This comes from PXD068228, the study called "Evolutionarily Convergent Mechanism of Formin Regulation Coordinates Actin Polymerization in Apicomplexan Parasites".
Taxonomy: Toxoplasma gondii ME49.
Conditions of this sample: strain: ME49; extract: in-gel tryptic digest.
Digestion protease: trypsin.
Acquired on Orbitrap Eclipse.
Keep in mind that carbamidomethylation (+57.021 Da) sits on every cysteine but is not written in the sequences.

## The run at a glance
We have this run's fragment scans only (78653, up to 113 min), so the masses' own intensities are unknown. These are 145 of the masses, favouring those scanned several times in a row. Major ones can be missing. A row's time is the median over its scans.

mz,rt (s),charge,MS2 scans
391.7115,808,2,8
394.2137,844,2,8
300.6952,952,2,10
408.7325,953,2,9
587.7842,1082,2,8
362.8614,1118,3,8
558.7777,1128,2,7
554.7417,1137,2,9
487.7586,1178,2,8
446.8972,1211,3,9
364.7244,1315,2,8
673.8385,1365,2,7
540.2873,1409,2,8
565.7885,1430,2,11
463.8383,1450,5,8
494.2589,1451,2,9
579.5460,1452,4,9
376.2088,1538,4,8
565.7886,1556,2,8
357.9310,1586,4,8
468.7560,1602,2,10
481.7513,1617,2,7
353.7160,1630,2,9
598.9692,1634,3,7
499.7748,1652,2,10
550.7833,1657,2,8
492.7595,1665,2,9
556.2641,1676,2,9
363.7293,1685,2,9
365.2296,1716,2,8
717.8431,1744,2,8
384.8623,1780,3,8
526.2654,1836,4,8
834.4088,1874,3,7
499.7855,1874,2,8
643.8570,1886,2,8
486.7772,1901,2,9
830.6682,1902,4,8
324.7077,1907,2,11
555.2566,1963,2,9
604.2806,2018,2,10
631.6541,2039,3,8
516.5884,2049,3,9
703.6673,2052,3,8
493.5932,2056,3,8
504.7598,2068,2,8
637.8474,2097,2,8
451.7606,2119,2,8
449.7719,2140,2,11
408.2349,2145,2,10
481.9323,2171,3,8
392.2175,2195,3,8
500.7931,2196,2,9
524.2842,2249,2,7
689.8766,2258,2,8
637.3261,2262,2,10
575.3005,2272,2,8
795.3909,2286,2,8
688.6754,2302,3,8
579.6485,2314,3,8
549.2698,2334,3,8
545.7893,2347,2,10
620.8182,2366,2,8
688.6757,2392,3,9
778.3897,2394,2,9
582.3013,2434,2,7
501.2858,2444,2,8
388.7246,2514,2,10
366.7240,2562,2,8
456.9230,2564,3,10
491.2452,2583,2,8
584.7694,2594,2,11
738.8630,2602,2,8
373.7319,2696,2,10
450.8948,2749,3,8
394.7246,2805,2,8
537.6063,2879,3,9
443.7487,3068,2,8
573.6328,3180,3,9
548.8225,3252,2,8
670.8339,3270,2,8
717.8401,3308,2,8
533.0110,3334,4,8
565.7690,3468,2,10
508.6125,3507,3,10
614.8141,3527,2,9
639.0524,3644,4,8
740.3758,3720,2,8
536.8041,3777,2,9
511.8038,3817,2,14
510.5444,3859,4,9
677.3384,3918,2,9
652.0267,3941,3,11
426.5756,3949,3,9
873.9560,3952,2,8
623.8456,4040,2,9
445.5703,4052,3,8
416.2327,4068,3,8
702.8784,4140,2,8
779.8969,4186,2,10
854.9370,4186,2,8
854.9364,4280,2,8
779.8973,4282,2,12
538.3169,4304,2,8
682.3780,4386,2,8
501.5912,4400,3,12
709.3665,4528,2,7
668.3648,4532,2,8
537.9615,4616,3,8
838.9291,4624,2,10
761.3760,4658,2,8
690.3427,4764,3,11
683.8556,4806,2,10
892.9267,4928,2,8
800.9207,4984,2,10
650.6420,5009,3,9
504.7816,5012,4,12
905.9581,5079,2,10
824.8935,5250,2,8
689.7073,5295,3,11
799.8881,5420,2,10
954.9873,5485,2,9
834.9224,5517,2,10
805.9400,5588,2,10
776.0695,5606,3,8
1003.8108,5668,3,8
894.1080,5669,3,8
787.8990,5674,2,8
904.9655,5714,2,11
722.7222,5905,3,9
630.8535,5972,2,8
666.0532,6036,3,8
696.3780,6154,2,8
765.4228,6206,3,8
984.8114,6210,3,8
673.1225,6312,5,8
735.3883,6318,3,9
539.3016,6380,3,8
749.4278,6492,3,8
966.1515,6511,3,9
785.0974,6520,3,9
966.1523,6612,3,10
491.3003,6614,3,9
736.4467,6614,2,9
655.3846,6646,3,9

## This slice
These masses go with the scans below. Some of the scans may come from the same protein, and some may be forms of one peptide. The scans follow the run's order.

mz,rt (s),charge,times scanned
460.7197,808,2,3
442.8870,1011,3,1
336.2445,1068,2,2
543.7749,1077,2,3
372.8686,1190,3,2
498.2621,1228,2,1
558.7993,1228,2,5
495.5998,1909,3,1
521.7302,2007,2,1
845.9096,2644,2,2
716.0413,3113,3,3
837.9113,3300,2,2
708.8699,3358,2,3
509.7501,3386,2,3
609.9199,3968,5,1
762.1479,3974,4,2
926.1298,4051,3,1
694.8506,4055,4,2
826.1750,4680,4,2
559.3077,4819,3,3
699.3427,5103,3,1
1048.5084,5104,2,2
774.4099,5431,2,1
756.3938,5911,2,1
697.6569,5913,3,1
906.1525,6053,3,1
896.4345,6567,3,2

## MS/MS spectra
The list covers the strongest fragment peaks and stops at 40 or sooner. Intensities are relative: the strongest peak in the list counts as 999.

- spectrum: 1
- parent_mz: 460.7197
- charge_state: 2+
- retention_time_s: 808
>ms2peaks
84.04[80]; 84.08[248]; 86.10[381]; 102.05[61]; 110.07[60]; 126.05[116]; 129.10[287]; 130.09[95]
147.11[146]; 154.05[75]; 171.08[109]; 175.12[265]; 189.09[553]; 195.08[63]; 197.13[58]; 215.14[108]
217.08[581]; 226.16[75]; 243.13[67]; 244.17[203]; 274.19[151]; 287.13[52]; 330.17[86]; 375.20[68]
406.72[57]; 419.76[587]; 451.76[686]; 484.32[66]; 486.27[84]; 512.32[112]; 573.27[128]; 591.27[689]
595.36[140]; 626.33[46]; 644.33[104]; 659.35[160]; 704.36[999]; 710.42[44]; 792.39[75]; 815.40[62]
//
Fragment ions:
175.12 → y1
375.20 → y3
591.27 → y5
704.36 → y6
217.08 → b2
330.17 → b3
287.13 → y2-NH3
573.27 → y5-H2O
815.40 → y7-H2O
189.09 → a2
215.14 → internal-EL-CO
243.13 → internal-EL
84.04 → immonium E-H2O
86.10 → immonium L/I
102.05 → immonium E
Peptide: SELESAER (near certain)
Protein: Multi-pass transmembrane protein (TGME49_267620, A0A125YH16)

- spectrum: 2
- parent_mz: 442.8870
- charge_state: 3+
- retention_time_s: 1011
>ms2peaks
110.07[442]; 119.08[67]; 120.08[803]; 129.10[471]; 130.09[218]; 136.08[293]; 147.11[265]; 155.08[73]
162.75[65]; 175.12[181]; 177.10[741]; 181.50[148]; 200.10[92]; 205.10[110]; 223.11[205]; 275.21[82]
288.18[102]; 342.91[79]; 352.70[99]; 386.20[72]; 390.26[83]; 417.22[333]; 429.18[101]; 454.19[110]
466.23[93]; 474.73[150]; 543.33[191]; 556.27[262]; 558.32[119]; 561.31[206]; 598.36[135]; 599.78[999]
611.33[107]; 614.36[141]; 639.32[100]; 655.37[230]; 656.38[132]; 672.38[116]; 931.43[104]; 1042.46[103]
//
Fragment ions:
175.12 → y1
288.18 → y4(2+)
352.70 → y5(2+)
417.22 → y6(2+)
556.27 → y8(2+)
599.78 → y9(2+)
558.32 → y4-NH3
931.43 → y7-NH3
136.08 → immonium Y
Peptide: KSYDEEMIRR (near certain)
Protein: Multi-pass transmembrane protein (TGME49_267620, A0A125YH16)

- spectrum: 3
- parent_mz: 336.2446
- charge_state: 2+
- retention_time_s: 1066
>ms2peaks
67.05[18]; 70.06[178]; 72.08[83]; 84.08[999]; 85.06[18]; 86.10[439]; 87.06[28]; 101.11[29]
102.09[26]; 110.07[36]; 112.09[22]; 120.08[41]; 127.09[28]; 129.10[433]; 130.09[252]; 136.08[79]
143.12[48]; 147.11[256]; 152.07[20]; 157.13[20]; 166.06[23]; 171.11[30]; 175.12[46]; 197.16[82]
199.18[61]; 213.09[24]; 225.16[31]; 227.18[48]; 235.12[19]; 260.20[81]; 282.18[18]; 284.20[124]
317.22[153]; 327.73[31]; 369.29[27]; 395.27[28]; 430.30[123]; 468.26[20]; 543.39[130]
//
Fragment ions: no assignments
Peptide: unidentified

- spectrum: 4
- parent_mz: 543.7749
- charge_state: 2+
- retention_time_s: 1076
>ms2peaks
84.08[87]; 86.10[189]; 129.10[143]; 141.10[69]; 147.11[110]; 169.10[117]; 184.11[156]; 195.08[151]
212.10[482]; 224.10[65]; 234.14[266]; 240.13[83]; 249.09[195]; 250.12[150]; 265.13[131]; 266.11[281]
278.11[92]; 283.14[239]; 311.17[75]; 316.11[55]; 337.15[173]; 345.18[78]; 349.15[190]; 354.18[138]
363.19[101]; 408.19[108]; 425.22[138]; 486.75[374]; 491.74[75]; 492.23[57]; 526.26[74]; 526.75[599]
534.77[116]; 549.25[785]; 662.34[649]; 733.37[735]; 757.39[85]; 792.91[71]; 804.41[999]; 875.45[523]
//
Fragment ions:
147.11 → y1
234.14 → y2
363.19 → y3
492.23 → y4
549.25 → y5
662.34 → y6
733.37 → y7
804.41 → y8
875.45 → y9
486.75 → y10(2+)
212.10 → b2
283.14 → b3
354.18 → b4
425.22 → b5
129.10 → y1-H2O
345.18 → y3-H2O
195.08 → b2-NH3
265.13 → b3-H2O
266.11 → b3-NH3
337.15 → b4-NH3
408.19 → b5-NH3
184.11 → a2
534.77 → prec-H2O(2+)
141.10 → internal-PA-CO
169.10 → internal-PA
240.13 → internal-PAA
311.17 → internal-PAAA
316.11 → internal-GEE
84.08 → immonium K-NH3
86.10 → immonium L/I
Peptide: NPAAAIGEESK (near certain)
Protein: Multi-pass transmembrane protein (TGME49_267620, A0A125YH16)

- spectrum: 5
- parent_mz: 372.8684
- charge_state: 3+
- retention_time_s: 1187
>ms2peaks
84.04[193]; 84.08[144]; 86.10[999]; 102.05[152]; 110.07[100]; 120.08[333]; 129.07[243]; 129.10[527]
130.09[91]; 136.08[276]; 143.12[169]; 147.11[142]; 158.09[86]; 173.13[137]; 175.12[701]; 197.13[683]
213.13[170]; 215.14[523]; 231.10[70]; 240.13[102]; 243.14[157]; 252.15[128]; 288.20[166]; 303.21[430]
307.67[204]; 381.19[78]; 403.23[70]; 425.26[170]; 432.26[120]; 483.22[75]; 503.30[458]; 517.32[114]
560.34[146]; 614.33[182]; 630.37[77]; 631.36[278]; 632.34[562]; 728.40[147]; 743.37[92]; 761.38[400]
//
Fragment ions:
175.12 → y1
303.21 → y2
432.26 → y3
503.30 → y4
252.15 → y4(2+)
632.34 → y5
761.38 → y6
381.19 → y6(2+)
243.14 → b2
158.09 → y1-NH3
614.33 → y5-H2O
307.67 → y5-H2O(2+)
743.37 → y6-H2O
102.05 → a1
215.14 → a2
84.04 → immonium E-H2O
84.08 → immonium K-NH3
86.10 → immonium L/I
Peptide: EILEEAEKR (near certain)
Protein: Multi-pass transmembrane protein (TGME49_267620, A0A125YH16)

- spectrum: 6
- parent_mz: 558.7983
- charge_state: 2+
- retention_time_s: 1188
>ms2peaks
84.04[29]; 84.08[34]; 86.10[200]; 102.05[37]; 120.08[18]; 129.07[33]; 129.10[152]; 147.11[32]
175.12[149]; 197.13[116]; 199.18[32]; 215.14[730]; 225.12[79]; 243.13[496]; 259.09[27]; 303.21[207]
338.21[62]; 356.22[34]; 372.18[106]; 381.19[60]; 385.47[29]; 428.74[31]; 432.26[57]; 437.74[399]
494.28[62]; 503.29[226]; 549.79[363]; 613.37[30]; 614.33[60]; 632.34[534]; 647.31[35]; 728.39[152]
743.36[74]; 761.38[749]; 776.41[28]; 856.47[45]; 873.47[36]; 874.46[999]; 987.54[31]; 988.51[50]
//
Same neutral mass as scan 5, in a different charge state and at about the same time. The peaks in common include scan 5's b2, y1, y2, y3, y4, y5, y6 and y6(2+).
Fragment ions:
175.12 → y1
303.21 → y2
432.26 → y3
503.29 → y4
632.34 → y5
761.38 → y6
381.19 → y6(2+)
874.46 → y7
437.74 → y7(2+)
987.54 → y8
494.28 → y8(2+)
243.13 → b2
356.22 → b3
614.33 → y5-H2O
743.36 → y6-H2O
372.18 → y6-H2O(2+)
225.12 → b2-H2O
338.21 → b3-H2O
102.05 → a1
215.14 → a2
549.79 → prec-H2O(2+)
259.09 → internal-EE
84.04 → immonium E-H2O
84.08 → immonium K-NH3
86.10 → immonium L/I
Peptide: EILEEAEKR (near certain)
Protein: Multi-pass transmembrane protein (TGME49_267620, A0A125YH16)

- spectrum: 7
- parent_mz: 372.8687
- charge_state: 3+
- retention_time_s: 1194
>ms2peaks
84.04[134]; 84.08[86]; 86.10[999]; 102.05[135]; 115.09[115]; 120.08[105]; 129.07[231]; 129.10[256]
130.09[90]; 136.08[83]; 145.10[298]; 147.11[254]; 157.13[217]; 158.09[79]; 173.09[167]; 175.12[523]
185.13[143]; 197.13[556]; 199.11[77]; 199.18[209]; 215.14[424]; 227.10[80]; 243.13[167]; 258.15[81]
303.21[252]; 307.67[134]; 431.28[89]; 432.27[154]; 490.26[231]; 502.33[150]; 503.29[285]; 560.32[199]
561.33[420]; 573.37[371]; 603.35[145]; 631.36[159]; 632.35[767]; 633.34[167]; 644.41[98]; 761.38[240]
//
Same precursor as scan 5 and at about the same time. Recurring here: that scan's b2, y1, y2, y4 and y6.
Fragment ions:
175.12 → y1
303.21 → y2
503.29 → y4
761.38 → y6
243.13 → b2
158.09 → y1-NH3
307.67 → y5-H2O(2+)
102.05 → a1
215.14 → a2
84.04 → immonium E-H2O
84.08 → immonium K-NH3
86.10 → immonium L/I
Peptide: EILEEAEKR (near certain)
Protein: Multi-pass transmembrane protein (TGME49_267620, A0A125YH16)

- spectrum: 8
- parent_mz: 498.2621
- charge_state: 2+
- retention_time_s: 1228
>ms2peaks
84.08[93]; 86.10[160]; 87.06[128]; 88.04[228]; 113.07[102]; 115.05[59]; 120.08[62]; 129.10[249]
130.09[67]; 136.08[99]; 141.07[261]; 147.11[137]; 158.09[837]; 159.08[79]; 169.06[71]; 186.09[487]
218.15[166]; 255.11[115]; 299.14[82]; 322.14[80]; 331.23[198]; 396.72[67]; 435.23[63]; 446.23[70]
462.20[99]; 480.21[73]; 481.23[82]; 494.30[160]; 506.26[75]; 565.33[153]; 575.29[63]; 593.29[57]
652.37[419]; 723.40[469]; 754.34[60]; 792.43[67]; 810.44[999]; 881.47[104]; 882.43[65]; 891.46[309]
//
Fragment ions:
147.11 → y1
218.15 → y2
331.23 → y3
494.30 → y4
565.33 → y5
652.37 → y6
723.40 → y7
810.44 → y8
881.47 → y9
186.09 → b2
129.10 → y1-H2O
130.09 → y1-NH3
792.43 → y8-H2O
396.72 → y8-H2O(2+)
169.06 → b2-NH3
255.11 → b3-H2O
87.06 → a1
158.09 → a2
141.07 → internal-AS-H2O
159.08 → internal-AS
322.14 → internal-SAY
435.23 → internal-SAYL
84.08 → immonium K-NH3
86.10 → immonium L/I
136.08 → immonium Y
Peptide: NASASAYLAK (near certain)
Protein: Multi-pass transmembrane protein (TGME49_267620, A0A125YH16)

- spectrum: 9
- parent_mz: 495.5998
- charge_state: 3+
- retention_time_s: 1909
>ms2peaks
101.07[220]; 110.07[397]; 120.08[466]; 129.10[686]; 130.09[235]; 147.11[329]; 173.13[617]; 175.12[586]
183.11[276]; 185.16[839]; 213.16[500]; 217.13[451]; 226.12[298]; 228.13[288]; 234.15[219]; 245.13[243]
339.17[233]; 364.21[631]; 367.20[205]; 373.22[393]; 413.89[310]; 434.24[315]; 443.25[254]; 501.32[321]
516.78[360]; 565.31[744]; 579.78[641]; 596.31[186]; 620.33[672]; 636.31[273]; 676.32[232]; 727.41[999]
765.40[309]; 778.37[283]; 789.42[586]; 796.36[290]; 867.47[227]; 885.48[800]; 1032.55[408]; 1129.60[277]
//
Fragment ions:
175.12 → y1
373.22 → y3
501.32 → y4
727.41 → y6
364.21 → y6(2+)
885.48 → y8
443.25 → y8(2+)
1032.55 → y9
516.78 → y9(2+)
1129.60 → y10
565.31 → y10(2+)
228.13 → b2
867.47 → y8-H2O
434.24 → y8-H2O(2+)
620.33 → y11-H2O(2+)
339.17 → b3-NH3
596.31 → b11-H2O(2+)
217.13 → internal-PF-CO
226.12 → internal-QP
245.13 → internal-PF
101.07 → immonium Q
120.08 → immonium F
Peptide: LNQPFGTPEKPTR (near certain)
Protein: Multi-pass transmembrane protein (TGME49_267620, A0A125YH16)

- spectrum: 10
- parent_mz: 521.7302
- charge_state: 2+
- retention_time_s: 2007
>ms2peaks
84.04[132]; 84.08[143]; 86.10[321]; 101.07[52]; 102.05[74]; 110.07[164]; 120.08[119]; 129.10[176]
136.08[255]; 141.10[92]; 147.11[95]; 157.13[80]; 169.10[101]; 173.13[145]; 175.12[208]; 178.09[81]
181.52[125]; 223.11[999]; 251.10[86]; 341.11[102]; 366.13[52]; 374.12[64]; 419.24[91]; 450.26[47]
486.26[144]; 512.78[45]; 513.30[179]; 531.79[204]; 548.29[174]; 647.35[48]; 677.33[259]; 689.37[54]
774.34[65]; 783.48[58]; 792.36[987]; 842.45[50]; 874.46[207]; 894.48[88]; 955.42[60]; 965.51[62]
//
Fragment ions:
175.12 → y1
419.24 → y3
548.29 → y4
677.33 → y5
792.36 → y6
955.42 → y7
251.10 → b2
366.13 → b3
774.34 → y6-H2O
223.11 → a2
374.12 → internal-DEE
84.04 → immonium E-H2O
86.10 → immonium L/I
102.05 → immonium E
136.08 → immonium Y
Peptide: SYDEEMIR (near certain)
Protein: Multi-pass transmembrane protein (TGME49_267620, A0A125YH16)

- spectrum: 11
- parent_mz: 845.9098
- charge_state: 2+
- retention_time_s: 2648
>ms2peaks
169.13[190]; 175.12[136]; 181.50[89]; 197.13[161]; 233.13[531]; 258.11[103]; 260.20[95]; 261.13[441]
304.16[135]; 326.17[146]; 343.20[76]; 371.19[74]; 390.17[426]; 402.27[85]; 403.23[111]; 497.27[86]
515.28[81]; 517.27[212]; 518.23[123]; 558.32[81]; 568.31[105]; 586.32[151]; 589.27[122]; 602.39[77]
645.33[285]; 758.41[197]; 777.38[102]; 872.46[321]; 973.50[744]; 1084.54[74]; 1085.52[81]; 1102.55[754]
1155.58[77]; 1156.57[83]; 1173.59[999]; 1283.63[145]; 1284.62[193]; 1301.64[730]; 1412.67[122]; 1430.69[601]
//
Fragment ions:
175.12 → y1
304.16 → y2
403.23 → y3
517.27 → y4
645.33 → y5
758.41 → y6
872.46 → y7
973.50 → y8
1102.55 → y9
1173.59 → y10
1301.64 → y11
1430.69 → y12
261.13 → b2
390.17 → b3
518.23 → b4
589.27 → b5
1084.54 → y9-H2O
1085.52 → y9-NH3
1155.58 → y10-H2O
1283.63 → y11-H2O
1284.62 → y11-NH3
1412.67 → y12-H2O
197.13 → b2-CH4SO
326.17 → b3-CH4SO
233.13 → a2
258.11 → internal-EQ
371.19 → internal-LEQ
Peptide: M[Oxidation]LEQAETNLQNVER (near certain)
Protein: Multi-pass transmembrane protein (TGME49_267620, A0A125YH16)

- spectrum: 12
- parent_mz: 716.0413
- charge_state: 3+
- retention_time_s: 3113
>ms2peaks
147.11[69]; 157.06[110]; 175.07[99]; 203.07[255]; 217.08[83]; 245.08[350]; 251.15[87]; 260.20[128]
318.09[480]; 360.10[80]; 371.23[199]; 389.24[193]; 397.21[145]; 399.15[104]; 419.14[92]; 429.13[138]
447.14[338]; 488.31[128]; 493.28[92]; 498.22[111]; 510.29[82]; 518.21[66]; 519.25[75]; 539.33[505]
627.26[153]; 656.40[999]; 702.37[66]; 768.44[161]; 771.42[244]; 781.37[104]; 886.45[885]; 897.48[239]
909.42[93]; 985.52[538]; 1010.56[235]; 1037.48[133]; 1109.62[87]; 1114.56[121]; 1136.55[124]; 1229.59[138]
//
Fragment ions:
539.33 → y5
768.44 → y7
897.48 → y8
1010.56 → y9
1109.62 → y10
251.15 → b2
493.28 → b4
781.37 → b6
909.42 → b7
1037.48 → b8
519.25 → b8(2+)
1136.55 → b9
Peptide: IHLECQQQVIETQPAPVR (near certain)
Protein: Multi-pass transmembrane protein (TGME49_267620, A0A125YH16)

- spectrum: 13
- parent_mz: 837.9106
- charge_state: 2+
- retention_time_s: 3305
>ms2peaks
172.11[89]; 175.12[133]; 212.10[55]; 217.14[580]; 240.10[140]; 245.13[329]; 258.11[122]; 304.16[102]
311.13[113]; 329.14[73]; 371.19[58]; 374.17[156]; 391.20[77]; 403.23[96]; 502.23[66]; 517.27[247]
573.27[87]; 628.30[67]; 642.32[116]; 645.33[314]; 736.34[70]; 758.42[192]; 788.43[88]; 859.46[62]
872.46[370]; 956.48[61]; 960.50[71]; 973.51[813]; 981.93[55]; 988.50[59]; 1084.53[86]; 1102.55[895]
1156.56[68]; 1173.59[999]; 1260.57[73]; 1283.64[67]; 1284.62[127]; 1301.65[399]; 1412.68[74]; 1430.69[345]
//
Compared with scan 11, this peptide measures about 16.00 Da lighter. The peaks in common include scan 11's y5, y6, y7, y8, y9, y10, y11 and y12. Moved by the same mass: scan 11's b2 to 245.13, b3 to 374.17, b4 to 502.23, b5 to 573.27.
Fragment ions:
175.12 → y1
304.16 → y2
403.23 → y3
517.27 → y4
645.33 → y5
758.42 → y6
872.46 → y7
973.51 → y8
1102.55 → y9
1173.59 → y10
1301.65 → y11
1430.69 → y12
245.13 → b2
374.17 → b3
502.23 → b4
573.27 → b5
628.30 → y5-NH3
956.48 → y8-NH3
1084.53 → y9-H2O
1156.56 → y10-NH3
1283.64 → y11-H2O
1284.62 → y11-NH3
642.32 → y11-H2O(2+)
1412.68 → y12-H2O
217.14 → a2
240.10 → internal-EQ-H2O
258.11 → internal-EQ
311.13 → internal-EQA-H2O
329.14 → internal-EQA
371.19 → internal-LEQ
Peptide: MLEQAETNLQNVER (near certain)
Protein: Multi-pass transmembrane protein (TGME49_267620, A0A125YH16)

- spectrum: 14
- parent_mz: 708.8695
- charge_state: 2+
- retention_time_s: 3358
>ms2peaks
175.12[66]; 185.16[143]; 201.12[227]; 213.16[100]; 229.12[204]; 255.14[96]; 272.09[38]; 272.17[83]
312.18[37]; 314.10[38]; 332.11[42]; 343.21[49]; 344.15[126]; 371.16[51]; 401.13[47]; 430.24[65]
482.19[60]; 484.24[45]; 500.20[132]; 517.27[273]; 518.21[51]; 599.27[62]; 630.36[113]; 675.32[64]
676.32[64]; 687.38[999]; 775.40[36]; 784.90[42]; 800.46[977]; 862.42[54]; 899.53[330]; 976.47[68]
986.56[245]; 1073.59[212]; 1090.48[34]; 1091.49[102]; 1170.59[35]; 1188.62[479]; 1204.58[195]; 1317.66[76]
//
Fragment ions:
175.12 → y1
272.17 → y2
343.21 → y3
430.24 → y4
517.27 → y5
630.36 → y6
687.38 → y7
800.46 → y8
899.53 → y9
986.56 → y10
1073.59 → y11
1188.62 → y12
1317.66 → y13
229.12 → b2
344.15 → b3
518.21 → b5
255.14 → y2-NH3
500.20 → b5-H2O
599.27 → b6-H2O
201.12 → a2
185.16 → internal-VL-CO
213.16 → internal-VL
314.10 → internal-EDS-H2O
332.11 → internal-EDS
Peptide: VEDSSVLGLSSAPR (near certain)
Protein: Multi-pass transmembrane protein (TGME49_267620, A0A125YH16)

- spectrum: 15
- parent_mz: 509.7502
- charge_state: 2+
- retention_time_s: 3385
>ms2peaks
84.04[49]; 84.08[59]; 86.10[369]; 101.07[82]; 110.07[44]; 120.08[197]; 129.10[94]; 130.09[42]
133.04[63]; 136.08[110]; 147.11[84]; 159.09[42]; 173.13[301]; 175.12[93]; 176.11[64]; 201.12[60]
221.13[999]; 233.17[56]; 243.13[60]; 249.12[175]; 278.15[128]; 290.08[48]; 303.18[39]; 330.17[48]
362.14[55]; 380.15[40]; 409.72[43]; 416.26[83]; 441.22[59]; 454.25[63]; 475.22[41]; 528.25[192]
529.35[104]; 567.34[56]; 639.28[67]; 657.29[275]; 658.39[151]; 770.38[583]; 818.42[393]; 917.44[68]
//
Fragment ions:
147.11 → y1
278.15 → y2
441.22 → y3
528.25 → y4
657.29 → y5
770.38 → y6
917.44 → y7
249.12 → b2
129.10 → y1-H2O
130.09 → y1-NH3
639.28 → y5-H2O
221.13 → a2
243.13 → internal-IE
330.17 → internal-IES
362.14 → internal-ESY-H2O
380.15 → internal-ESY
84.04 → immonium E-H2O
84.08 → immonium K-NH3
86.10 → immonium L/I
120.08 → immonium F
136.08 → immonium Y
Peptide: TFIESYMK (near certain)
Protein: Multi-pass transmembrane protein (TGME49_267620, A0A125YH16)
Probably co-isolated: SLCELLQR, charge 2, m/z 509.77; its peaks: y1 175.12, b2 201.12, y2 303.18, y3 416.26, y4 529.35, y5 658.39, y6 818.42

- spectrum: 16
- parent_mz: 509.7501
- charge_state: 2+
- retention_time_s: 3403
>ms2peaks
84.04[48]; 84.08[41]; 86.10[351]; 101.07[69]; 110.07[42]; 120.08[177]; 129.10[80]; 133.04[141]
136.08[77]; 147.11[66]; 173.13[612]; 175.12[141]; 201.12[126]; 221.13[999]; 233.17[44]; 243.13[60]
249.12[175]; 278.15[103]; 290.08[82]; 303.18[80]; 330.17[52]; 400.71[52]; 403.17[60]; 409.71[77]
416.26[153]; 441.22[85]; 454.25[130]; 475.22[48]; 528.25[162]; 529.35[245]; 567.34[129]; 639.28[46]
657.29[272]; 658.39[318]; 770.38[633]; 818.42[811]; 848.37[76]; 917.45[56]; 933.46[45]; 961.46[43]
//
The same precursor as scan 15 and at about the same time. The peaks in common include scan 15's b2, y1, y2, y3, y4, y5, y6 and y7.
Fragment ions:
147.11 → y1
278.15 → y2
441.22 → y3
528.25 → y4
657.29 → y5
770.38 → y6
917.45 → y7
249.12 → b2
129.10 → y1-H2O
639.28 → y5-H2O
221.13 → a2
243.13 → internal-IE
330.17 → internal-IES
84.04 → immonium E-H2O
84.08 → immonium K-NH3
86.10 → immonium L/I
120.08 → immonium F
136.08 → immonium Y
Peptide: TFIESYMK (near certain)
Protein: Multi-pass transmembrane protein (TGME49_267620, A0A125YH16)
Probably co-isolated: SLCELLQR, charge 2, m/z 509.77; its peaks: y1 175.12, b2 201.12, y2 303.18, y3 416.26, y4 529.35, y5 658.39, y6 818.42

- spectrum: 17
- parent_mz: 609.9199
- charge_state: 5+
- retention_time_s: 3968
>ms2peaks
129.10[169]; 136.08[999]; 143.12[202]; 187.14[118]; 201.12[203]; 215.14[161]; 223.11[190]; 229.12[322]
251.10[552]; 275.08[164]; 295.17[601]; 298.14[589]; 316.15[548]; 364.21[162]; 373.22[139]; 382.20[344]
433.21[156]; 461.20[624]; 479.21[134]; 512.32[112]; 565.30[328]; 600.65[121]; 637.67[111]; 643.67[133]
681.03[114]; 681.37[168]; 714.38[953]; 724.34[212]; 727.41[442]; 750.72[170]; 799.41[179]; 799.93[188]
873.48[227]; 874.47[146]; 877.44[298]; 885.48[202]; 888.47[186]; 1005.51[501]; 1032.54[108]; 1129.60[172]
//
Against scan 9, the neutral mass is about 1560.79 Da heavier. The peaks in common include scan 9's y3, y6, y6(2+), y8, y9, y10 and y10(2+).
Fragment ions:
373.22 → y3
727.41 → y6
364.21 → y6(2+)
885.48 → y8
1032.54 → y9
1129.60 → y10
565.30 → y10(2+)
681.03 → y18(3+)
512.32 → b4
714.38 → b6
877.44 → b7
1005.51 → b8
298.14 → internal-ISD-H2O
316.15 → internal-ISD
479.21 → internal-ISDY
136.08 → immonium Y
681.37 → y18(3+) 13C
Peptide: LREISDYQLEADKLNQPFGTPEKPTR (very likely)
Protein: Multi-pass transmembrane protein (TGME49_267620, A0A125YH16)

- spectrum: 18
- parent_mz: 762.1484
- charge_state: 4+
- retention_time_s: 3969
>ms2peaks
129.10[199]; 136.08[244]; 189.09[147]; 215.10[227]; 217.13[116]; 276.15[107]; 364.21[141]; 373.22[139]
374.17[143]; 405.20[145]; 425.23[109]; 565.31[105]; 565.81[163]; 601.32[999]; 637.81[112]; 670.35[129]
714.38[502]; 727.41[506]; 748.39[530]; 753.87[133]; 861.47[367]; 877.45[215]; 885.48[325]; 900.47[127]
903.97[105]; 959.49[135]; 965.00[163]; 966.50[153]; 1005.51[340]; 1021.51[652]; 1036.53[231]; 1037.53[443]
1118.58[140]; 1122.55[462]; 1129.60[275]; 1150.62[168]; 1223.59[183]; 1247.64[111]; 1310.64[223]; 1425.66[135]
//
Same neutral mass as scan 17, at another charge and at about the same time. Shared peaks include scan 17's b7, b8, y3, y6, y6(2+), y8, y10 and y10(2+).
Fragment ions:
373.22 → y3
727.41 → y6
364.21 → y6(2+)
885.48 → y8
1129.60 → y10
565.31 → y10(2+)
714.38 → b6
877.45 → b7
1005.51 → b8
1118.58 → b9
1247.64 → b10
136.08 → immonium Y
Peptide: LREISDYQLEADKLNQPFGTPEKPTR (very likely)
Protein: Multi-pass transmembrane protein (TGME49_267620, A0A125YH16)

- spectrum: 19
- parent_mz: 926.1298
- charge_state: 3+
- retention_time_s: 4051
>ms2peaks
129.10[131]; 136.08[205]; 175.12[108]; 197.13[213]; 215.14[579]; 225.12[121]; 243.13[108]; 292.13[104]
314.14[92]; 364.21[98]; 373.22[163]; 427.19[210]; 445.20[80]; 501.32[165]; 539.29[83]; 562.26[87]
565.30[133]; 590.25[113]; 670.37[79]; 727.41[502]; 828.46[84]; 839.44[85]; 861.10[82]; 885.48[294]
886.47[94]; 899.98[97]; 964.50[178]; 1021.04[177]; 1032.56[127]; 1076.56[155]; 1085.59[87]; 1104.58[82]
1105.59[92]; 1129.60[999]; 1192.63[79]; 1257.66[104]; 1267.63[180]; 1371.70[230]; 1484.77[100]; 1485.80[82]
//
Against scan 17, this peptide measures about 269.20 Da lighter. The peaks in common include that scan's y3, y6, y6(2+), y8, y9, y10 and y10(2+). Moved by the same mass: that scan's b6 to 445.20 (b4 here).
Fragment ions:
175.12 → y1
373.22 → y3
501.32 → y4
727.41 → y6
364.21 → y6(2+)
828.46 → y7
885.48 → y8
1032.56 → y9
1129.60 → y10
565.30 → y10(2+)
1257.66 → y11
1371.70 → y12
1484.77 → y13
899.98 → y16(2+)
964.50 → y17(2+)
1021.04 → y18(2+)
1267.63 → y22(2+)
243.13 → b2
445.20 → b4
1076.56 → y19-NH3(2+)
225.12 → b2-H2O
427.19 → b4-H2O
590.25 → b5-H2O
215.14 → a2
292.13 → internal-YQ
136.08 → immonium Y
Peptide: EISDYQLEADKLNQPFGTPEKPTR (near certain)
Protein: Multi-pass transmembrane protein (TGME49_267620, A0A125YH16)

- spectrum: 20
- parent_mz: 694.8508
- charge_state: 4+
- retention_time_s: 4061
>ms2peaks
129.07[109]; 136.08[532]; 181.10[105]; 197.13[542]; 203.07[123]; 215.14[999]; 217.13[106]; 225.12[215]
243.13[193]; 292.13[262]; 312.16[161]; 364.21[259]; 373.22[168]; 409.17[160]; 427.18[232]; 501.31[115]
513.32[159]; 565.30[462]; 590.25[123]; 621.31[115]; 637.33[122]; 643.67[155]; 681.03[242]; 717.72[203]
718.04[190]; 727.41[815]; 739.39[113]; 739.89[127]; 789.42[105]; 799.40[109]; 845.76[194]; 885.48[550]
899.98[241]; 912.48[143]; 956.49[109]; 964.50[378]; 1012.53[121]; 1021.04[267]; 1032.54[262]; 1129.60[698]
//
The same neutral mass as scan 19, at another charge and at about the same time. Shared peaks include scan 19's y6(2+), y8, y9, y10, y10(2+), y16(2+), y17(2+) and y18(2+).
Fragment ions:
373.22 → y3
501.31 → y4
727.41 → y6
364.21 → y6(2+)
885.48 → y8
1032.54 → y9
1129.60 → y10
565.30 → y10(2+)
899.98 → y16(2+)
964.50 → y17(2+)
1021.04 → y18(2+)
681.03 → y18(3+)
243.13 → b2
1012.53 → y18-NH3(2+)
225.12 → b2-H2O
312.16 → b3-H2O
427.18 → b4-H2O
590.25 → b5-H2O
215.14 → a2
203.07 → internal-SD
292.13 → internal-YQ
136.08 → immonium Y
Peptide: EISDYQLEADKLNQPFGTPEKPTR (very likely)
Protein: Multi-pass transmembrane protein (TGME49_267620, A0A125YH16)

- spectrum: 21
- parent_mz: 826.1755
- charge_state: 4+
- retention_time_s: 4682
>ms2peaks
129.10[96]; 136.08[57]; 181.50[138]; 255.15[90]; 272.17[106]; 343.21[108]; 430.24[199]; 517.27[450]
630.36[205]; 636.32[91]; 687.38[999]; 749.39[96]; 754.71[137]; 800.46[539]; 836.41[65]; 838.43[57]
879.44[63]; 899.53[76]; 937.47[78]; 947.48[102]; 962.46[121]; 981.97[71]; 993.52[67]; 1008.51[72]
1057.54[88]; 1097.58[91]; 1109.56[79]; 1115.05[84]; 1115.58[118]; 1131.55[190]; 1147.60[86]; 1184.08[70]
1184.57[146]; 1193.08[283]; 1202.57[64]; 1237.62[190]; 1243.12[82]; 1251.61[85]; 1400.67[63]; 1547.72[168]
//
Against scan 14, the neutral mass is about 1884.95 Da heavier. The peaks in common include that scan's y2, y3, y4, y5, y6, y7, y8 and y9.
Fragment ions:
272.17 → y2
343.21 → y3
430.24 → y4
517.27 → y5
630.36 → y6
687.38 → y7
800.46 → y8
899.53 → y9
1147.60 → y22(2+)
636.32 → b6
749.39 → b7
937.47 → b9
1008.51 → b10
1109.56 → b11
1237.62 → b13
1400.67 → b14
1547.72 → b15
879.44 → b17(2+)
1057.54 → b20(2+)
1115.05 → b21(2+)
1251.61 → b24(2+)
255.15 → y2-NH3
1193.08 → b23-H2O(2+)
1243.12 → b24-NH3(2+)
136.08 → immonium Y
Peptide: VVHGNELSTATGAYM[Oxidation]PLKVEDSSVLGLSSAPR (near certain)
Protein: Multi-pass transmembrane protein (TGME49_267620, A0A125YH16)

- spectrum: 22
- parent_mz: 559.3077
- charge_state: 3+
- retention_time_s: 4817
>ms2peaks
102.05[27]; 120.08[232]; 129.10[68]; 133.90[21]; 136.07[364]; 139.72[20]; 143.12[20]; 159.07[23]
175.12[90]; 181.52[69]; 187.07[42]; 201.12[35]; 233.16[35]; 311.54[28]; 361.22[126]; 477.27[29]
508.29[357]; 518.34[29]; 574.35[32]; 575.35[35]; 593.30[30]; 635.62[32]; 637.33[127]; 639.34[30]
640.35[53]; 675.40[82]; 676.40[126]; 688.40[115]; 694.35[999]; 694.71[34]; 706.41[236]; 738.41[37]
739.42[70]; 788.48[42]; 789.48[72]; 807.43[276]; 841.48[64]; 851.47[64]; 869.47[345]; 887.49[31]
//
Fragment ions:
175.12 → y1
361.22 → y3
508.29 → y4
637.33 → y5
694.35 → y6
807.43 → y7
518.34 → b4
706.41 → b6
869.47 → b7
688.40 → b6-H2O
851.47 → b7-H2O
841.48 → a7
159.07 → internal-GE-CO
187.07 → internal-GE
477.27 → internal-LLYS
102.05 → immonium E
120.08 → immonium F
136.07 → immonium Y
Peptide: KLLYSTYLGEFSVR (near certain)
Protein: Multi-pass transmembrane protein (TGME49_267620, A0A125YH16)

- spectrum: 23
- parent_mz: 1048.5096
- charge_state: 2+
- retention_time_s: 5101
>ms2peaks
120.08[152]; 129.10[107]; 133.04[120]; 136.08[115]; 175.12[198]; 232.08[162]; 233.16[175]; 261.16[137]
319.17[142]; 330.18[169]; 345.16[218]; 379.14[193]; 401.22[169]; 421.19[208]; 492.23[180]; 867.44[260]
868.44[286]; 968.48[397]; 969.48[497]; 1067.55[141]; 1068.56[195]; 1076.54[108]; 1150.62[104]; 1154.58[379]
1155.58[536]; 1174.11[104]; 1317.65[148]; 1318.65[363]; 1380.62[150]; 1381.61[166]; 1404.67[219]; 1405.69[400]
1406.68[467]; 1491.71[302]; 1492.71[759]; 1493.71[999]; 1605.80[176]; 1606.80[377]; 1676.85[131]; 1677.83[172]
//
Fragment ions:
175.12 → y1
319.17 → y3
867.44 → y8
968.48 → y9
1067.55 → y10
1154.58 → y11
1317.65 → y12
1404.67 → y13
1491.71 → y14
261.16 → b2
421.19 → b3
492.23 → b4
233.16 → a2
345.16 → internal-CAL
379.14 → internal-FCA
120.08 → immonium F
133.04 → immonium C(cam)
136.08 → immonium Y
868.44 → y8 13C
1155.58 → y11 13C
Peptide: IFCALSSYSVTGTNYLSGR (near certain)
Protein: Multi-pass transmembrane protein (TGME49_267620, A0A125YH16)

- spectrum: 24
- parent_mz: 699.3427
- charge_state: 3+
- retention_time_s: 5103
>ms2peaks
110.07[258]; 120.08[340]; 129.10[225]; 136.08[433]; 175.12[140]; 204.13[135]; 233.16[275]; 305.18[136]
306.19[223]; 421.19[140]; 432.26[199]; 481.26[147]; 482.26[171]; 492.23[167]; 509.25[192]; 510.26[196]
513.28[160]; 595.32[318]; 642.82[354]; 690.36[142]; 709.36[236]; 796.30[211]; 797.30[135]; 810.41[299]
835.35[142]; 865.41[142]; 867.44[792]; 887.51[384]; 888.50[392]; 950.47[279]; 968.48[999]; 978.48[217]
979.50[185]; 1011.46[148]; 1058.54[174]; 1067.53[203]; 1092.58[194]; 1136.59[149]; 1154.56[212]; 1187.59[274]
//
The same neutral mass as scan 23, at another charge and at about the same time. Shared peaks include that scan's b3, b4, y1, y8, y9, y10 and y11.
Fragment ions:
175.12 → y1
432.26 → y4
595.32 → y5
709.36 → y6
810.41 → y7
867.44 → y8
968.48 → y9
1067.53 → y10
1154.56 → y11
421.19 → b3
492.23 → b4
950.47 → y9-H2O
1136.59 → y11-H2O
1011.46 → b9-H2O
233.16 → a2
120.08 → immonium F
136.08 → immonium Y
Peptide: IFCALSSYSVTGTNYLSGR (near certain)
Protein: Multi-pass transmembrane protein (TGME49_267620, A0A125YH16)

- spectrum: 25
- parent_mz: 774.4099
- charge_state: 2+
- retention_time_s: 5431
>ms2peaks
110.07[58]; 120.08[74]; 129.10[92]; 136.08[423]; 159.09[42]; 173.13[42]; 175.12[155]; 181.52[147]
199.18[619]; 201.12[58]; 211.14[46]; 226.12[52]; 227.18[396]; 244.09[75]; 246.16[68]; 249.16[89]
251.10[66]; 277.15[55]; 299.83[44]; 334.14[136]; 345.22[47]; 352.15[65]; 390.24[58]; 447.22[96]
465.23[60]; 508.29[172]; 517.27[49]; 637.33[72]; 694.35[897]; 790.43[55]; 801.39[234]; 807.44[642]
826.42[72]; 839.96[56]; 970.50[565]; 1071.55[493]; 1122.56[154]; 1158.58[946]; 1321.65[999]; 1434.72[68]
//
Compared with scan 22, the neutral mass is about 128.10 Da lighter. Recurring here: that scan's y1, y4, y5, y6 and y7. Shifted by that mass: scan 22's b4 to 390.24 (b3 here).
Fragment ions:
175.12 → y1
508.29 → y4
637.33 → y5
694.35 → y6
807.44 → y7
970.50 → y8
1071.55 → y9
1158.58 → y10
1321.65 → y11
227.18 → b2
390.24 → b3
199.18 → a2
249.16 → internal-LY-CO
251.10 → internal-YS
277.15 → internal-LY
334.14 → internal-GEF
352.15 → internal-YST
447.22 → internal-LGEF
465.23 → internal-LYST
120.08 → immonium F
136.08 → immonium Y
Peptide: LLYSTYLGEFSVR (near certain)
Protein: Multi-pass transmembrane protein (TGME49_267620, A0A125YH16)

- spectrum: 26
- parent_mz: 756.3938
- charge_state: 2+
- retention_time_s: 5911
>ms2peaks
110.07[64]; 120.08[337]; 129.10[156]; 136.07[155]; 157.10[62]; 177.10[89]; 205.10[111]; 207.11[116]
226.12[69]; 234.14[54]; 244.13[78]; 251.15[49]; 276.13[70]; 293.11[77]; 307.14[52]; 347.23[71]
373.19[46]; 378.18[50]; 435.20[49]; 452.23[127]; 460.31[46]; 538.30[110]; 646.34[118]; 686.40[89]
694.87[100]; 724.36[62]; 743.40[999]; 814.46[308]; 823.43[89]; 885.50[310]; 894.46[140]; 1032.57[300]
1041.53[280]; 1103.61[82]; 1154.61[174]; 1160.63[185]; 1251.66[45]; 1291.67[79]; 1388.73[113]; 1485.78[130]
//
Fragment ions:
234.14 → y2
347.23 → y3
460.31 → y4
686.40 → y6
814.46 → y8
885.50 → y9
1032.57 → y10
1103.61 → y11
1160.63 → y12
205.10 → b2
129.10 → y1-H2O
177.10 → a2
226.12 → internal-AGP
276.13 → internal-FGA
120.08 → immonium F
Peptide: GFFGAFAAGPELLSK (very likely)
Protein: Multi-pass transmembrane protein (TGME49_267620, A0A125YH16)

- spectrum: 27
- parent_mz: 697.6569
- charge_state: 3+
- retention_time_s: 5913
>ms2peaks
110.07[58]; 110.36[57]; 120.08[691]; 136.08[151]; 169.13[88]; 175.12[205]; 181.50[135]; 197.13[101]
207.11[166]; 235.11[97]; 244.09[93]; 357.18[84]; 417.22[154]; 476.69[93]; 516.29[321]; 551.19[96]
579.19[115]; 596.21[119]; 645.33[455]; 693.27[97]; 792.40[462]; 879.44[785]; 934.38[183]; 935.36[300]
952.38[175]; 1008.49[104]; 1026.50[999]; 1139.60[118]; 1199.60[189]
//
Fragment ions:
175.12 → y1
417.22 → y3
516.29 → y4
645.33 → y5
792.40 → y6
879.44 → y7
1026.50 → y8
1139.60 → y9
596.21 → b5
952.38 → b8
1008.49 → y8-H2O
579.19 → b5-NH3
934.38 → b8-H2O
935.36 → b8-NH3
207.11 → internal-FS-CO
235.11 → internal-FS
244.09 → internal-NE
357.18 → internal-LNE
120.08 → immonium F
136.08 → immonium Y
Peptide: QGSCYLNEIFSFEVNQR (near certain)
Protein: Multi-pass transmembrane protein (TGME49_267620, A0A125YH16)

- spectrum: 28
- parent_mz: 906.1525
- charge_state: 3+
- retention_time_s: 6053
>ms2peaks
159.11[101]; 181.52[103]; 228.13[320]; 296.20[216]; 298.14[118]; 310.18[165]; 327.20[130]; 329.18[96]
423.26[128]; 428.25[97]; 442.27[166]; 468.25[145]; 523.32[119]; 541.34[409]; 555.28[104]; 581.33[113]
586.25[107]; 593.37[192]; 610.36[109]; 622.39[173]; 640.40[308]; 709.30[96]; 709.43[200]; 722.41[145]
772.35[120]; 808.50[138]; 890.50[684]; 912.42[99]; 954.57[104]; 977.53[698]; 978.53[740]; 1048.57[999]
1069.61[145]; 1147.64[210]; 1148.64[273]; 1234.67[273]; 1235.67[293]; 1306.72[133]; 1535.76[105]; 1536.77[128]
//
Fragment ions:
310.18 → y2
423.26 → y3
593.37 → y5
722.41 → y6
890.50 → y8
977.53 → y9
1048.57 → y10
1147.64 → y11
1234.67 → y12
1535.76 → y15
442.27 → b4
541.34 → b5
640.40 → b6
954.57 → b9
296.20 → b3-H2O
523.32 → b5-H2O
622.39 → b6-H2O
709.43 → b7-H2O
808.50 → b8-H2O
228.13 → internal-VQ
298.14 → internal-PAE
327.20 → internal-VQV
329.18 → internal-TVQ
428.25 → internal-TVQV
468.25 → internal-PAEGL
581.33 → internal-PAEGLL
978.53 → y9 13C
1148.64 → y11 13C
1235.67 → y12 13C
1536.77 → y15 13C
Peptide: LTVQVVSVQNLDDASVASPAEGLLYK (near certain)
Protein: Multi-pass transmembrane protein (TGME49_267620, A0A125YH16)

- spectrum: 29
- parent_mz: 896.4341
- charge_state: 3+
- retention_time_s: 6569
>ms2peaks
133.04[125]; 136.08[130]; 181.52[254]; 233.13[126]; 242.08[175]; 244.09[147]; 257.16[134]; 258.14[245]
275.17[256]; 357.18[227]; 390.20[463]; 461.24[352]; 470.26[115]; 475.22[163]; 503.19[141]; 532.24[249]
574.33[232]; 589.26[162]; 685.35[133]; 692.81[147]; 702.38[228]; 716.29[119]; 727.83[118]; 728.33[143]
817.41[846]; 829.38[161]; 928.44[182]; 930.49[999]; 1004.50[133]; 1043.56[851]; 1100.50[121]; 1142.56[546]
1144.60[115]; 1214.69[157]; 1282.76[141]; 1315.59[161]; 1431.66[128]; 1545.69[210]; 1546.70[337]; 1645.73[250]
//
Fragment ions:
275.17 → y2
390.20 → y3
461.24 → y4
574.33 → y5
702.38 → y6
817.41 → y7
930.49 → y8
1043.56 → y9
475.22 → b4
532.24 → b5
589.26 → b6
257.16 → y2-H2O
258.14 → y2-NH3
685.35 → y6-NH3
244.09 → internal-DQ
357.18 → internal-LDQ
470.26 → internal-LLDQ
133.04 → immonium C(cam)
136.08 → immonium Y
Peptide: VDPYGGPDELVGDCAVLLDQLADQK (very likely)
Protein: Multi-pass transmembrane protein (TGME49_267620, A0A125YH16)

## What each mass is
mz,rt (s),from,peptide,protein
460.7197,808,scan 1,SELESAER,Multi-pass transmembrane protein (A0A125YH16)
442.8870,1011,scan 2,KSYDEEMIRR,Multi-pass transmembrane protein (A0A125YH16)
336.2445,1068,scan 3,unknown,-
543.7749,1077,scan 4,NPAAAIGEESK,Multi-pass transmembrane protein (A0A125YH16)
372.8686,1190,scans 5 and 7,EILEEAEKR,Multi-pass transmembrane protein (A0A125YH16)
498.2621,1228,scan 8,NASASAYLAK,Multi-pass transmembrane protein (A0A125YH16)
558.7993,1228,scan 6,EILEEAEKR,Multi-pass transmembrane protein (A0A125YH16)
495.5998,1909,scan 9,LNQPFGTPEKPTR,Multi-pass transmembrane protein (A0A125YH16)
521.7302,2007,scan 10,SYDEEMIR,Multi-pass transmembrane protein (A0A125YH16)
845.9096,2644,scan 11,M[Oxidation]LEQAETNLQNVER,Multi-pass transmembrane protein (A0A125YH16)
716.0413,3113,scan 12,IHLECQQQVIETQPAPVR,Multi-pass transmembrane protein (A0A125YH16)
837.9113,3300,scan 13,MLEQAETNLQNVER,Multi-pass transmembrane protein (A0A125YH16)
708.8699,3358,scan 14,VEDSSVLGLSSAPR,Multi-pass transmembrane protein (A0A125YH16)
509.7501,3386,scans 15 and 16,TFIESYMK,Multi-pass transmembrane protein (A0A125YH16)
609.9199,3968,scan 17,LREISDYQLEADKLNQPFGTPEKPTR,Multi-pass transmembrane protein (A0A125YH16)
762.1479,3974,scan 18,LREISDYQLEADKLNQPFGTPEKPTR,Multi-pass transmembrane protein (A0A125YH16)
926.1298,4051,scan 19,EISDYQLEADKLNQPFGTPEKPTR,Multi-pass transmembrane protein (A0A125YH16)
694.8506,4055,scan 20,EISDYQLEADKLNQPFGTPEKPTR,Multi-pass transmembrane protein (A0A125YH16)
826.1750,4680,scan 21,VVHGNELSTATGAYM[Oxidation]PLKVEDSSVLGLSSAPR,Multi-pass transmembrane protein (A0A125YH16)
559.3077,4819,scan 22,KLLYSTYLGEFSVR,Multi-pass transmembrane protein (A0A125YH16)
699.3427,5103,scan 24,IFCALSSYSVTGTNYLSGR,Multi-pass transmembrane protein (A0A125YH16)
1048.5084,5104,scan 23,IFCALSSYSVTGTNYLSGR,Multi-pass transmembrane protein (A0A125YH16)
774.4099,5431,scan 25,LLYSTYLGEFSVR,Multi-pass transmembrane protein (A0A125YH16)
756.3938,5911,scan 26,GFFGAFAAGPELLSK,Multi-pass transmembrane protein (A0A125YH16)
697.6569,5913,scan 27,QGSCYLNEIFSFEVNQR,Multi-pass transmembrane protein (A0A125YH16)
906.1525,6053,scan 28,LTVQVVSVQNLDDASVASPAEGLLYK,Multi-pass transmembrane protein (A0A125YH16)
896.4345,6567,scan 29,VDPYGGPDELVGDCAVLLDQLADQK,Multi-pass transmembrane protein (A0A125YH16)

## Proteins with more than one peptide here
- Scans 1, 2, 4, 5, 6, 7, 8, 9, 10, 11, 12, 13, 14, 15, 16, 17, 18, 19, 20, 21, 22, 23, 24, 25, 26, 27, 28 and 29: 21 peptides of Multi-pass transmembrane protein (TGME49_267620, A0A125YH16). These scans cover residues 32-40, 71-107, 121-214, 225-249, 275-288, 293-333 and 463-504 of its 508 residues.